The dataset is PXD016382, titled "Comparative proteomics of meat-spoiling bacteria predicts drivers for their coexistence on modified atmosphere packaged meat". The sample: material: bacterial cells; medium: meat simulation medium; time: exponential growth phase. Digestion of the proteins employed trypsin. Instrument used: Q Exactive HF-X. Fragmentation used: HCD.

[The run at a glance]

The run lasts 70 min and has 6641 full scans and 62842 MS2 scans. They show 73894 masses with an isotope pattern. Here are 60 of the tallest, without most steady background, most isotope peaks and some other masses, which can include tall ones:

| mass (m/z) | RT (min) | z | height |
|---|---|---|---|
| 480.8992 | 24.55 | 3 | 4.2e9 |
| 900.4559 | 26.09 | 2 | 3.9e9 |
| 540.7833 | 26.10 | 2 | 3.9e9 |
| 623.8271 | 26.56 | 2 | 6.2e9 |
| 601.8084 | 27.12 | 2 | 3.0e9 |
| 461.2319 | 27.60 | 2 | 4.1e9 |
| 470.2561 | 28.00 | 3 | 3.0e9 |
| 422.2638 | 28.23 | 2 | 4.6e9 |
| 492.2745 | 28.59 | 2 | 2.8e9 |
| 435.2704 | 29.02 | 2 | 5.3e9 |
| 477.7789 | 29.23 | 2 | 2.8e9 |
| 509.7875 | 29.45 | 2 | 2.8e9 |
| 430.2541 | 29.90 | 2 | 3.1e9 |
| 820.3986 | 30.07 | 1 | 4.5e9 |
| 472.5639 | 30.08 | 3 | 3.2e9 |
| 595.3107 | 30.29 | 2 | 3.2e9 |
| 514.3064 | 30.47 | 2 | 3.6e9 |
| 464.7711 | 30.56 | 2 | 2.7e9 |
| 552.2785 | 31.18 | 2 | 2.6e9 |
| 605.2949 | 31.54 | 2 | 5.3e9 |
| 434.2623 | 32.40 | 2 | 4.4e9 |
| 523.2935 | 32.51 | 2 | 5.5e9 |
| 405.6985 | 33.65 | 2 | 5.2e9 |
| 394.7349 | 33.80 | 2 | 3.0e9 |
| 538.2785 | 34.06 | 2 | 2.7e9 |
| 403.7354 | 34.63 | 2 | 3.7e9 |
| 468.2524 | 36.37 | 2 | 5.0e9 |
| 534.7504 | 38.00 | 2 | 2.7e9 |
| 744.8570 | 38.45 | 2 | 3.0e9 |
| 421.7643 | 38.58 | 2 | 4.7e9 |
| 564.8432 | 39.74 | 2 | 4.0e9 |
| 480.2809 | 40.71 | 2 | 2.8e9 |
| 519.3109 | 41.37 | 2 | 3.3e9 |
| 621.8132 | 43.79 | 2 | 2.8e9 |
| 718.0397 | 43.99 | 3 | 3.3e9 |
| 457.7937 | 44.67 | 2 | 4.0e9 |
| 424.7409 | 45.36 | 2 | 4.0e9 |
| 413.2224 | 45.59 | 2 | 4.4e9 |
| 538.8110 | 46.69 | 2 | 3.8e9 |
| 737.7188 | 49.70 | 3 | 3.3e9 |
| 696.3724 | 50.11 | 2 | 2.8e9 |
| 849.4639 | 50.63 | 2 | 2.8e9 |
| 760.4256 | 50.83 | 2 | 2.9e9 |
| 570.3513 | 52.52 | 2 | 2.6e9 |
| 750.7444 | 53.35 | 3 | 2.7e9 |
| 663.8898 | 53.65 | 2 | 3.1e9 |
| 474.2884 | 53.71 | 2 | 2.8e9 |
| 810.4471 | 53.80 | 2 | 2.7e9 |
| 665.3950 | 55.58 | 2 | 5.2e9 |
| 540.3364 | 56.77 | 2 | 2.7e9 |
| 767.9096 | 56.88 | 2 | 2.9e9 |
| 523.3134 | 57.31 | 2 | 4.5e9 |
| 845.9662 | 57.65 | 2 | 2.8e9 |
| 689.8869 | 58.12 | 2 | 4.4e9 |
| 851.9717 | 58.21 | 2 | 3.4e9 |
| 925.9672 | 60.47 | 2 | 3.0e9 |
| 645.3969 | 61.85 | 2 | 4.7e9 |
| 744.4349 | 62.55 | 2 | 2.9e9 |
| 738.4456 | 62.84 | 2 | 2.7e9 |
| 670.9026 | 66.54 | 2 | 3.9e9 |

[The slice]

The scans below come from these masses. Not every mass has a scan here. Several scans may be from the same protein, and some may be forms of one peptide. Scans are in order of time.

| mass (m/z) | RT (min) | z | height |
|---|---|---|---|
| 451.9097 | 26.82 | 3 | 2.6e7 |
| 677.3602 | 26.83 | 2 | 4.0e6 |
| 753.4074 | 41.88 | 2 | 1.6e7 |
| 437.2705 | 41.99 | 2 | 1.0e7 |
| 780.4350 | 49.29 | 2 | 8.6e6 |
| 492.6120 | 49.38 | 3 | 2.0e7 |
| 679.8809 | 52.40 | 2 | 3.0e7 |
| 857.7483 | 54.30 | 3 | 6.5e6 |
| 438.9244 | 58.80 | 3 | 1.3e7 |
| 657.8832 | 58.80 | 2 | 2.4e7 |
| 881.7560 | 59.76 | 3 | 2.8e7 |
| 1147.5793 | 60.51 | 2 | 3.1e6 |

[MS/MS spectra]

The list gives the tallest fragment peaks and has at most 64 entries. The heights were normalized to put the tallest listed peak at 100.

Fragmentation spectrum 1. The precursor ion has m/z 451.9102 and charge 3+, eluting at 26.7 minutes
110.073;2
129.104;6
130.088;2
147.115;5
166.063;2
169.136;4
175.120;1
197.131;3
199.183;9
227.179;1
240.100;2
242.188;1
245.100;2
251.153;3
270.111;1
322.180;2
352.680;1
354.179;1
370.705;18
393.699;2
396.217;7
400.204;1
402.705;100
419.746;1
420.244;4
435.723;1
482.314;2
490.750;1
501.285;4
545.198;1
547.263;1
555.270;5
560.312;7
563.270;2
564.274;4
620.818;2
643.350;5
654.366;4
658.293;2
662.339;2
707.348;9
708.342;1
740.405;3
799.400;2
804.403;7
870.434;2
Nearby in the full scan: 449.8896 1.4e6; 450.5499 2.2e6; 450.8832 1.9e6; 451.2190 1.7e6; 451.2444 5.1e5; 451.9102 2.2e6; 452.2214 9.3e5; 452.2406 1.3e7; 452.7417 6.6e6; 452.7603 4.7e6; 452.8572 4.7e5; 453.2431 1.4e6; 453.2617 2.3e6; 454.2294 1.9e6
Proposed sequence: LIEQAHVQC(cam)QK
ID confidence: 0.99
Protein: ComE operon protein 2 (RAK27_16845, A0AAW9JXF5)
Fragment assignments:
- 199.183: a2
- 129.104: y1-H2O
- 147.115: y1
- 555.270: y9-H2O++
- 564.274: y9++
- 620.818: y10++
- 130.088: y1-NH3
- 110.073: imm(H)
- 662.339: y5
- 563.270: y4
- 870.434: y7
- 799.400: y6
- 227.179: b2
- 400.204: y6++
- 435.723: y7++

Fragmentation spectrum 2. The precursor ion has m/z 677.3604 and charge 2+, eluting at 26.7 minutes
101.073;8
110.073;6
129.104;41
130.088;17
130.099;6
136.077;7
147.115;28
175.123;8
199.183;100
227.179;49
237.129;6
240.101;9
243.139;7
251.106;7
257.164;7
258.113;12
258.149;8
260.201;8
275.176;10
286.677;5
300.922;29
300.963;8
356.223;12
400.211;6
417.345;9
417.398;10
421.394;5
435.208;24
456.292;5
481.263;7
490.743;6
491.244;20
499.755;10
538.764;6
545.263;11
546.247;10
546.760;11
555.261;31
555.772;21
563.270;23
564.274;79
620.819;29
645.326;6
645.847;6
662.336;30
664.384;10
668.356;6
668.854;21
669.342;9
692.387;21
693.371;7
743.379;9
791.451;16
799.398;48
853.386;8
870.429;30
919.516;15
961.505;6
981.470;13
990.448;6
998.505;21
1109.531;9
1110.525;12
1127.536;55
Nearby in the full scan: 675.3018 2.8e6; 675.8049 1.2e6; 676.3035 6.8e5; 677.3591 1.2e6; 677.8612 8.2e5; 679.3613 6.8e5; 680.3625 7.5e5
The same neutral mass as scan 1, at another charge and at about the same time. The peaks in common include scan 1's b2, y1, y4, y5, y6, y7, y9++ and y10++.
Proposed sequence: LIEQAHVQC(cam)QK
ID confidence: 0.99
Protein: ComE operon protein 2 (RAK27_16845, A0AAW9JXF5)
Fragment assignments:
- 199.183: a2
- 564.274: y9++
- 1127.536: y9
- 227.179: b2
- 799.398: y6
- 129.104: y1-H2O
- 870.429: y7
- 662.336: y5
- 620.819: y10++
- 147.115: y1
- 435.208: y3
- 563.270: y4
- 668.854: prec-NH3++
- 998.505: y8
- 692.387: b6
- 491.244: y8-NH3++
- 130.088: y1-NH3
- 791.451: b7
- 919.516: b8
- 981.470: y8-NH3
- 258.113: internal EQ
- 356.223: b3
- 1110.525: y9-NH3
- 664.384: a6
- 499.755: y8++
- 275.176: y2
- 546.247: y4-NH3
- 240.101: internal EQ-H2O
- 1109.531: y9-H2O
- 101.073: imm(Q)
- 258.149: y2-NH3
- 257.164: y2-H2O
- 243.139: internal IE
- 110.073: imm(H)
- 668.356: prec-H2O++

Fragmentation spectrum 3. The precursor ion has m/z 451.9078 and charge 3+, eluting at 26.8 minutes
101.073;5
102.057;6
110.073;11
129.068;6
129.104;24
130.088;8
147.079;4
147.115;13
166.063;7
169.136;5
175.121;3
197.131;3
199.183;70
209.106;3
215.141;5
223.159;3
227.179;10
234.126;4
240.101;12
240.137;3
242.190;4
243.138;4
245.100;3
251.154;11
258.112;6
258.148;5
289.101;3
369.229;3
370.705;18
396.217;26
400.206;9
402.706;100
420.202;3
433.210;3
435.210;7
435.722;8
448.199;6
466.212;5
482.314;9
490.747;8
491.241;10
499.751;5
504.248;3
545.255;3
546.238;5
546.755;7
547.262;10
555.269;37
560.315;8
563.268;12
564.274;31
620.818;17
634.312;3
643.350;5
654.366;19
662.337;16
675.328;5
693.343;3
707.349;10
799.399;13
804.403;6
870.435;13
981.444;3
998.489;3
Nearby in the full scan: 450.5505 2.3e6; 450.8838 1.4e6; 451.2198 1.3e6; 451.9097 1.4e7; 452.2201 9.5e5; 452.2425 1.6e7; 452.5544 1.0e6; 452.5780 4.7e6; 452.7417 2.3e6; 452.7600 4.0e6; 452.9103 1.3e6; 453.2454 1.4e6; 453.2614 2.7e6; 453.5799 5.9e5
The same neutral mass as scan 2, at another charge and at about the same time. Shared peaks include that scan's y4, y5, y6, y7, y8, y8++, y9++ and y10++.
Proposed sequence: LIEQAHVQC(cam)QK
ID confidence: 0.99
Protein: ComE operon protein 2 (RAK27_16845, A0AAW9JXF5)
Fragment assignments:
- 199.183: a2
- 555.269: y9-H2O++
- 564.274: y9++
- 129.104: y1-H2O
- 620.818: y10++
- 662.337: y5
- 147.115: y1
- 799.399: y6
- 870.435: y7
- 563.268: y4
- 240.101: internal EQ-H2O
- 110.073: imm(H)
- 491.241: y8-NH3++
- 227.179: b2
- 400.206: y6++
- 435.722: y7++
- 130.088: y1-NH3
- 435.210: y3
- 258.112: internal EQ
- 102.057: imm(E)
- 215.141: internal IE-CO
- 466.212: internal EQAH
- 499.751: y8++
- 258.148: y2-NH3
- 101.073: imm(Q)
- 546.238: y4-NH3
- 243.138: internal IE
- 289.101: internal QC(cam)
- 209.106: internal AH
- 545.255: y4-H2O
- 998.489: y8

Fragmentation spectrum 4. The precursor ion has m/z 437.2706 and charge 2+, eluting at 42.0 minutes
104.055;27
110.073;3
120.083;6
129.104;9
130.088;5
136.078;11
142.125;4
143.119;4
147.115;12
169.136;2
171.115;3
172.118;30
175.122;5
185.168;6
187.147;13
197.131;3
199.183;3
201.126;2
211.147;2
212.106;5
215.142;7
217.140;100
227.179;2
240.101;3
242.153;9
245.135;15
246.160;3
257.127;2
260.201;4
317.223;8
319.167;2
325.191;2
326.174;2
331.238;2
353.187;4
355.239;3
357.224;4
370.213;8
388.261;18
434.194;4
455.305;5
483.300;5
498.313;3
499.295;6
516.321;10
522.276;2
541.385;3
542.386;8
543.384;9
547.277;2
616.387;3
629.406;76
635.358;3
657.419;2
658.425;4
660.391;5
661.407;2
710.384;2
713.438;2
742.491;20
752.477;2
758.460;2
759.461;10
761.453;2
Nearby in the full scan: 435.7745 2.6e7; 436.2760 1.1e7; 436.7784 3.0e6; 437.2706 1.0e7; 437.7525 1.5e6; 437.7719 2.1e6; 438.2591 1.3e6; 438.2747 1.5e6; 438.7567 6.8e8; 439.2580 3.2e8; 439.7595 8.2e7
Proposed sequence: MILQAGIK
ID confidence: 0.99
Protein: ComE operon protein 2 (RAK27_16845, A0AAW9JXF5)
Fragment assignments:
- 217.140: a2
- 629.406: y6
- 104.055: imm(M)
- 742.491: y7
- 388.261: y4
- 245.135: b2
- 147.115: y1
- 516.321: y5
- 129.104: y1-H2O
- 242.153: internal LQ
- 317.223: y3
- 370.213: internal LQAG
- 499.295: y5-NH3
- 130.088: y1-NH3
- 143.119: internal GI-CO
- 260.201: y2
- 355.239: internal ILQ
- 171.115: internal GI
- 199.183: internal IL-CO
- 257.127: internal QAG
- 227.179: internal IL

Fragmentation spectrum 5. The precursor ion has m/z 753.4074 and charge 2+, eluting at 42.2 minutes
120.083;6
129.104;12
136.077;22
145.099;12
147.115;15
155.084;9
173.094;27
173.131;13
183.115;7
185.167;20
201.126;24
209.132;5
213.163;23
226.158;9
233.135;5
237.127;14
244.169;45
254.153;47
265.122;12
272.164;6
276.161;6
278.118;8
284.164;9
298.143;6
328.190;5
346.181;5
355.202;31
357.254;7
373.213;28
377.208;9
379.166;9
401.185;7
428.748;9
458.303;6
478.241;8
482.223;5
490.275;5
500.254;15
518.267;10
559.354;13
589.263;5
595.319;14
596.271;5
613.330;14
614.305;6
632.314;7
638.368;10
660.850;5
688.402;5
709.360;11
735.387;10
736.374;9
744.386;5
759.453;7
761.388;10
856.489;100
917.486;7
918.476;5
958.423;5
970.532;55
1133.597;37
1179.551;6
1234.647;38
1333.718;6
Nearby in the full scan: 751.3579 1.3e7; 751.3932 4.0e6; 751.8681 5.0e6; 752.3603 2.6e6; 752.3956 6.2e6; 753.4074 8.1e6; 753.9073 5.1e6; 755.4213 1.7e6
Proposed sequence: ATVTYNPAETTLPK
ID confidence: 0.99
Protein: Copper-exporting P-type ATPase (RAK27_10975, A0AAW9K6Z7)
Fragment assignments:
- 856.489: y8
- 970.532: y9
- 254.153: b3-H2O
- 244.169: y2
- 1234.647: y11
- 1133.597: y10
- 355.202: b4-H2O
- 373.213: b4
- 173.094: b2
- 201.126: internal TV
- 136.077: imm(Y)
- 147.115: y1
- 237.127: internal TY-CO
- 613.330: internal PAETTL
- 173.131: internal TV-CO
- 559.354: y5
- 145.099: a2
- 129.104: y1-H2O
- 265.122: internal TY
- 518.267: b5-H2O
- 379.166: internal TYN
- 428.748: y8++
- 226.158: y2-H2O
- 155.084: b2-H2O
- 278.118: internal YN
- 183.115: internal TV-H2O
- 632.314: b6-H2O
- 357.254: y3
- 272.164: b3
- 1333.718: y12
- 458.303: y4
- 298.143: internal PAE
- 688.402: y6

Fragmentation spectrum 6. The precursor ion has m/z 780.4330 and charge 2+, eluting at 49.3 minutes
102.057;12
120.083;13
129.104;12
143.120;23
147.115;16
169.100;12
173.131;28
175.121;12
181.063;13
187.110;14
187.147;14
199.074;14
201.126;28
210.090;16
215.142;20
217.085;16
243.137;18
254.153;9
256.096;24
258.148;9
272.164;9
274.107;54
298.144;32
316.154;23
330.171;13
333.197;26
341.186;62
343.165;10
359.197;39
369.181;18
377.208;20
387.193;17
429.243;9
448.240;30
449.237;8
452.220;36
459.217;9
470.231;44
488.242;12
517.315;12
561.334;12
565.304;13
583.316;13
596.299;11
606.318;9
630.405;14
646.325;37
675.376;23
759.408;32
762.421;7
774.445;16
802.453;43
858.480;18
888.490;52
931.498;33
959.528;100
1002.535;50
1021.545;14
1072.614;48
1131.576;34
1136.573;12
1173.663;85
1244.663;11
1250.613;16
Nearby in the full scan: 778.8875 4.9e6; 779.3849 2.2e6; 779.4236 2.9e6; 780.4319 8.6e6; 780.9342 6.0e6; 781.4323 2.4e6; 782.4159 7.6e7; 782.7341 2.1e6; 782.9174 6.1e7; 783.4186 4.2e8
Proposed sequence: ESGITLANVNLATEK
ID confidence: 0.90
Protein: Copper-exporting P-type ATPase (RAK27_10975, A0AAW9K6Z7)
Fragment assignments:
- 959.528: y9
- 1173.663: y11
- 274.107: b3
- 888.490: y8
- 1072.614: y10
- 470.231: b5-H2O
- 359.197: y3-H2O
- 256.096: b3-H2O
- 675.376: y6
- 215.142: internal IT
- 377.208: y3
- 369.181: b4-H2O
- 387.193: b4
- 217.085: b2
- 147.115: y1
- 774.445: y7
- 199.074: b2-H2O
- 187.147: internal IT-CO
- 583.316: b6-H2O
- 102.057: a1
- 561.334: y5
- 129.104: y1-H2O
- 488.242: b5
- 258.148: y2-H2O
- 272.164: internal GIT
- 254.153: internal GIT-H2O
Further peaks fit a co-eluting peptide: VSELEAEGDIATGIR, charge 2, m/z 780.41; its peaks: y1 175.121, b2 187.110, b3 316.154, b4 429.243, y5 517.315, y6 630.405, y8 802.453, y9 931.498, y10 1002.535, y11 1131.576, y12 1244.663

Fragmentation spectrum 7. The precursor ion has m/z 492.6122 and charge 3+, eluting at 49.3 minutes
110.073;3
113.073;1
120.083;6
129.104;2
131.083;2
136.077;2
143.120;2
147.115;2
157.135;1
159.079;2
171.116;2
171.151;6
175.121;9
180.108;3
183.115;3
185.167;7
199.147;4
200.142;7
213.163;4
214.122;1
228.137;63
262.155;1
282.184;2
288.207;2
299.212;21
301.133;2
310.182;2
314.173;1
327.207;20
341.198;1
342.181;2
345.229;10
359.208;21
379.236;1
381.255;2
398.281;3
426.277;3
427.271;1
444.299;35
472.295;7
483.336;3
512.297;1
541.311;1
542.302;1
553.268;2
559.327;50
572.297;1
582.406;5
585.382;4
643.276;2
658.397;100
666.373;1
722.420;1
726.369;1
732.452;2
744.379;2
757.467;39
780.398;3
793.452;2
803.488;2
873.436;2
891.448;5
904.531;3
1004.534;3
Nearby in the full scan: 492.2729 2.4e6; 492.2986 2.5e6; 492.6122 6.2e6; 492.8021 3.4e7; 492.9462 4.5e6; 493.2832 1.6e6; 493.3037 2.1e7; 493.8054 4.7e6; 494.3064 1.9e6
Proposed sequence: TGLYHTAFLLPSR
ID confidence: 0.99
Protein: VOC family protein (RAK27_01365, A0AAW9K0J5)
Fragment assignments:
- 228.137: y4-NH3++
- 359.208: y3
- 175.121: y1
- 472.295: y4
- 120.083: imm(F)
- 891.448: b8
- 585.382: y5
- 180.108: y3++
- 110.073: imm(H)
- 904.531: y8
- 1004.534: b9
- 136.077: imm(Y)
- 732.452: y6
- 159.079: b2
- 744.379: b7
- 342.181: y3-NH3
- 803.488: y7
- 131.083: a2
- 873.436: b8-H2O
- 262.155: y2
- 512.297: y9-H2O++
- 726.369: b7-H2O
- 341.198: y3-H2O
Further peaks fit a co-eluting peptide: GGLVVDVGIR, charge 2, m/z 492.80; its peaks: y2 288.207, b4 327.207, y3 345.229, b5 426.277, y4 444.299, y5 559.327, y6 658.397, y7 757.467

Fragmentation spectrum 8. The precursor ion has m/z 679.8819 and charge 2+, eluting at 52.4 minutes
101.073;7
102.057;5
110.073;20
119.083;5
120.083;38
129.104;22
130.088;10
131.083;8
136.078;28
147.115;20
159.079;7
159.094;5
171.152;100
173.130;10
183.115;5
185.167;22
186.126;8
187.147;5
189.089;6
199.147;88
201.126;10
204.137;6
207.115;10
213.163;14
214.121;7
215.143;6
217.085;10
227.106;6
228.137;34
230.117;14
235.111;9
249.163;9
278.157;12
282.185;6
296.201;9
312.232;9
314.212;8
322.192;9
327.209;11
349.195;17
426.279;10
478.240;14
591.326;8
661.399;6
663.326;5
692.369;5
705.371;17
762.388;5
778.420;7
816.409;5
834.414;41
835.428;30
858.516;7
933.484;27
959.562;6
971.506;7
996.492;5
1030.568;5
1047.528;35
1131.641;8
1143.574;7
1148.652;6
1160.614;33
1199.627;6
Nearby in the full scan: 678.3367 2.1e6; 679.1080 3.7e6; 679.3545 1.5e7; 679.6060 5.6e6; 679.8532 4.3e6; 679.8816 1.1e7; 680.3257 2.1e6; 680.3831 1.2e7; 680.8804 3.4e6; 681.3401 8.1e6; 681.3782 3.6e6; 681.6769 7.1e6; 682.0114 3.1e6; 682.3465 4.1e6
Proposed sequence: VVLNVENLEAMK
ID confidence: 0.99
Protein: VOC family protein (RAK27_01365, A0AAW9K0J5)
Fragment assignments:
- 171.152: a2
- 199.147: b2
- 834.414: y7
- 1047.528: y9
- 228.137: internal LN
- 1160.614: y10
- 933.484: y8
- 129.104: y1-H2O
- 185.167: internal VL-CO
- 147.115: y1
- 349.195: y3
- 705.371: y6
- 478.240: y4
- 213.163: internal VL
- 278.157: y2
- 327.209: internal VLN
- 130.088: y1-NH3
- 426.279: b4
- 312.232: b3
- 186.126: internal NV-CO
- 591.326: y5
- 214.121: internal NV
- 816.409: y7-H2O
- 102.057: imm(E)

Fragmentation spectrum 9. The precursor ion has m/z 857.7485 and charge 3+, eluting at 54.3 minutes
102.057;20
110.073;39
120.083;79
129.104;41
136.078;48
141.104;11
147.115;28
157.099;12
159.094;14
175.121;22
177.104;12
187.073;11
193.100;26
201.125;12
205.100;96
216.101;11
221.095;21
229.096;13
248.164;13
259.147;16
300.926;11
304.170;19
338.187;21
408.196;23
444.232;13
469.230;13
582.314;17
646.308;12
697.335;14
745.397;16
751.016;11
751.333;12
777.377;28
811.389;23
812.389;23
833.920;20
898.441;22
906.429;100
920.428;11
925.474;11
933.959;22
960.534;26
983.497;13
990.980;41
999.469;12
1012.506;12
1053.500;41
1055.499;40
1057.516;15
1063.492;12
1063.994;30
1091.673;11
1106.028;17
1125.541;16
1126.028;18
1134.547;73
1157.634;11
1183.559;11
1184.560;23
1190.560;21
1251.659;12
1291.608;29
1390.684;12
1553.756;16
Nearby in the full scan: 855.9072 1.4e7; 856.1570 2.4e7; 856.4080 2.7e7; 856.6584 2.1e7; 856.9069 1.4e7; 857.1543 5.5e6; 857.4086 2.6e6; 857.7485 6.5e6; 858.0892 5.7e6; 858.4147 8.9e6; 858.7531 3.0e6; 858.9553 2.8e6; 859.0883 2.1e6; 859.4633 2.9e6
Proposed sequence: FGVGTENAEIYVTHFPC(cam)LQC(cam)TK
ID confidence: 0.99
Protein: ComE operon protein 2 (RAK27_16845, A0AAW9JXF5)
Fragment assignments:
- 906.429: y7
- 205.100: b2
- 120.083: imm(F)
- 1134.547: y19++
- 136.078: imm(Y)
- 1053.500: y8
- 129.104: y1-H2O
- 990.980: y16++
- 1055.499: y17++
- 110.073: imm(H)
- 1291.608: y10
- 147.115: y1
- 777.377: y12++
- 408.196: y3
- 898.441: y14++
- 933.959: y15++
- 1190.560: y9
- 338.187: internal VTH
- 102.057: imm(E)
- 833.920: y13++
- 304.170: b3
- 1126.028: y19-NH3++
- 1106.028: y18++
- 1553.756: y12
- 1125.541: y19-H2O++
- 444.232: b5-H2O
- 248.164: y2
- 177.104: a2
- 157.099: internal GV
- 1390.684: y11
- 201.125: internal VT
- 646.308: y10++

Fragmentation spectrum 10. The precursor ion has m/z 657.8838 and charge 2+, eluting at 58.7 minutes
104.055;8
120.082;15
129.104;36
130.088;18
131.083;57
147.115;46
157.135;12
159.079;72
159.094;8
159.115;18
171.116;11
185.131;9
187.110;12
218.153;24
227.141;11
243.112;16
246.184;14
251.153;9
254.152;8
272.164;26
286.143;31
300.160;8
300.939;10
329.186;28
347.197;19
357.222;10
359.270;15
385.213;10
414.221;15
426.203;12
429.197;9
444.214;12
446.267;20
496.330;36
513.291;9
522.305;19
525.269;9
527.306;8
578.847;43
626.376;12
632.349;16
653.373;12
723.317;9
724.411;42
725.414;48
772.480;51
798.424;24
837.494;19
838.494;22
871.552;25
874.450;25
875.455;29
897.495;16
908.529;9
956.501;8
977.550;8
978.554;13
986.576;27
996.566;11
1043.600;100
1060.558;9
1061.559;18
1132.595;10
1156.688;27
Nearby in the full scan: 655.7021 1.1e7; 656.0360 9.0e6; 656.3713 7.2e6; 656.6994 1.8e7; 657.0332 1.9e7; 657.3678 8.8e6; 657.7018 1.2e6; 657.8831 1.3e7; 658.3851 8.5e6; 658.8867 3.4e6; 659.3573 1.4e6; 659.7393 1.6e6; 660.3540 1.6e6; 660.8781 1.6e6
Proposed sequence: SALGDVLYHLVK
ID confidence: 0.99
Protein: VOC family protein (RAK27_01365, A0AAW9K0J5)
Fragment assignments:
- 1043.600: y9
- 159.079: b2
- 131.083: a2
- 772.480: y6
- 147.115: y1
- 578.847: y10++
- 496.330: y4
- 129.104: y1-H2O
- 286.143: internal LGD
- 329.186: b4
- 986.576: y8
- 1156.688: y10
- 272.164: b3
- 871.552: y7
- 522.305: y9++
- 130.088: y1-NH3
- 414.221: internal LYH
- 359.270: y3
- 246.184: y2
- 157.135: internal AL-CO
- 444.214: b5
- 426.203: b5-H2O
- 171.116: internal LG
- 385.213: internal LGDV
- 185.131: internal AL
- 525.269: b6-H2O
- 513.291: internal VLYH
- 251.153: internal HL
- 956.501: b9
- 527.306: internal LYHL
- 254.152: b3-H2O

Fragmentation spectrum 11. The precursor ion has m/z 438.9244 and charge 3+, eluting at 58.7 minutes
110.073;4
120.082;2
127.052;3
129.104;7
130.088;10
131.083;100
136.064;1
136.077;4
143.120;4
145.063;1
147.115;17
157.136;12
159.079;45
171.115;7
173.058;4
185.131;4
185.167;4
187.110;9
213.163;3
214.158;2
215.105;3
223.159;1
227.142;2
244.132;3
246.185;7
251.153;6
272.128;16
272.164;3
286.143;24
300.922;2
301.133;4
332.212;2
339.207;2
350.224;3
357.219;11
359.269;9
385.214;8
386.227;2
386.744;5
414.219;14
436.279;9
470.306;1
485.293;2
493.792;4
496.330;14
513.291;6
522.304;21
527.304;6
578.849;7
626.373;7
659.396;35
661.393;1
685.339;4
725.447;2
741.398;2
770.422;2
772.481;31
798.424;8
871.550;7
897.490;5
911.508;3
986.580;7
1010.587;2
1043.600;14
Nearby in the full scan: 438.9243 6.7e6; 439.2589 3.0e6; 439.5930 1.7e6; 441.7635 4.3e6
The same neutral mass as scan 10, at another charge and at about the same time. Recurring here: that scan's y3, y4, y6, y7, y8, y9, y9++ and y10++.
Proposed sequence: SALGDVLYHLVK
ID confidence: 0.99
Protein: VOC family protein (RAK27_01365, A0AAW9K0J5)
Fragment assignments:
- 131.083: a2
- 159.079: b2
- 659.396: y5
- 772.481: y6
- 286.143: internal LGD
- 522.304: y9++
- 147.115: y1
- 272.128: internal GDV
- 1043.600: y9
- 496.330: y4
- 414.219: internal LYH
- 157.136: internal AL-CO
- 130.088: y1-NH3
- 359.269: y3
- 187.110: internal DV-CO
- 436.279: y7++
- 385.214: internal LGDV
- 171.115: internal LG
- 129.104: y1-H2O
- 871.550: y7
- 578.849: y10++
- 246.185: y2
- 986.580: y8
- 527.304: internal LYHL
- 513.291: internal VLYH
- 251.153: internal HL
- 386.744: y6++
- 185.167: internal VL-CO
- 136.077: imm(Y)
- 301.133: internal YH
- 143.120: internal LG-CO
- 493.792: y8++
- 110.073: imm(H)
- 185.131: internal AL
- 173.058: internal GD
- 213.163: internal VL
- 350.224: internal HLV
- 215.105: internal DV
- 272.164: b3
- 223.159: internal HL-CO
- 145.063: internal GD-CO

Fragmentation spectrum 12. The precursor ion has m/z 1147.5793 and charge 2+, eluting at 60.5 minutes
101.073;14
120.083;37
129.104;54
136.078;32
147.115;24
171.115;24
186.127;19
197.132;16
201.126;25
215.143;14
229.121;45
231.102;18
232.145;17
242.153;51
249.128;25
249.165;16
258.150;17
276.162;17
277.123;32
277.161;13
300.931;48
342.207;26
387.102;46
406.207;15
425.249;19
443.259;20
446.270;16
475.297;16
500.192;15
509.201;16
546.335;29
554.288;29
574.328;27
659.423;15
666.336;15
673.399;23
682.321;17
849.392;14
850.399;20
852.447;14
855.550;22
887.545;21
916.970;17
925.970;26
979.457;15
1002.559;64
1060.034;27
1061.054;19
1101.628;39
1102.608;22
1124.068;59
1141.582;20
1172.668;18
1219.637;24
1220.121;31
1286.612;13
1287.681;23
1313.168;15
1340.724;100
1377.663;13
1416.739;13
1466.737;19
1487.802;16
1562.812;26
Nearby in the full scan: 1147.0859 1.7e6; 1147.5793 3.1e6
Proposed sequence: unidentified

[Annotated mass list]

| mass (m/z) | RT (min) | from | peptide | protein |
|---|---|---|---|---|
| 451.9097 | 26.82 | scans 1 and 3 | LIEQAHVQC(cam)QK | ComE operon protein 2 (A0AAW9JXF5) |
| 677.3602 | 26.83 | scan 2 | LIEQAHVQC(cam)QK | ComE operon protein 2 (A0AAW9JXF5) |
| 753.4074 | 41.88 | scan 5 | ATVTYNPAETTLPK | Copper-exporting P-type ATPase (A0AAW9K6Z7) |
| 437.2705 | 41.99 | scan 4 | MILQAGIK | ComE operon protein 2 (A0AAW9JXF5) |
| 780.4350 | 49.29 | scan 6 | ESGITLANVNLATEK | Copper-exporting P-type ATPase (A0AAW9K6Z7) |
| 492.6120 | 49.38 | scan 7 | TGLYHTAFLLPSR | VOC family protein (A0AAW9K0J5) |
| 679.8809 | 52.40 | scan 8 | VVLNVENLEAMK | VOC family protein (A0AAW9K0J5) |
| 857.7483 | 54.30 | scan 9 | FGVGTENAEIYVTHFPC(cam)LQC(cam)TK | ComE operon protein 2 (A0AAW9JXF5) |
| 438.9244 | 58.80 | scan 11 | SALGDVLYHLVK | VOC family protein (A0AAW9K0J5) |
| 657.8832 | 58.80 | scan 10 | SALGDVLYHLVK | VOC family protein (A0AAW9K0J5) |
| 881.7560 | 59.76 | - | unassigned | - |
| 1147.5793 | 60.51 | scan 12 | unassigned | - |

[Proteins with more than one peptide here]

- Scans 1, 2, 3, 4 and 9: 3 peptides of ComE operon protein 2 (RAK27_16845, A0AAW9JXF5). These scans cover residues 82-111 and 128-138 of its 159 residues.
- Scans 5 and 6: 2 peptides of Copper-exporting P-type ATPase (RAK27_10975, A0AAW9K6Z7). These scans cover residues 35-63 of its 738 residues.
- Scans 7, 8, 10 and 11: 3 peptides of VOC family protein (RAK27_01365, A0AAW9K0J5). These scans cover residues 13-24 and 71-95 of its 286 residues.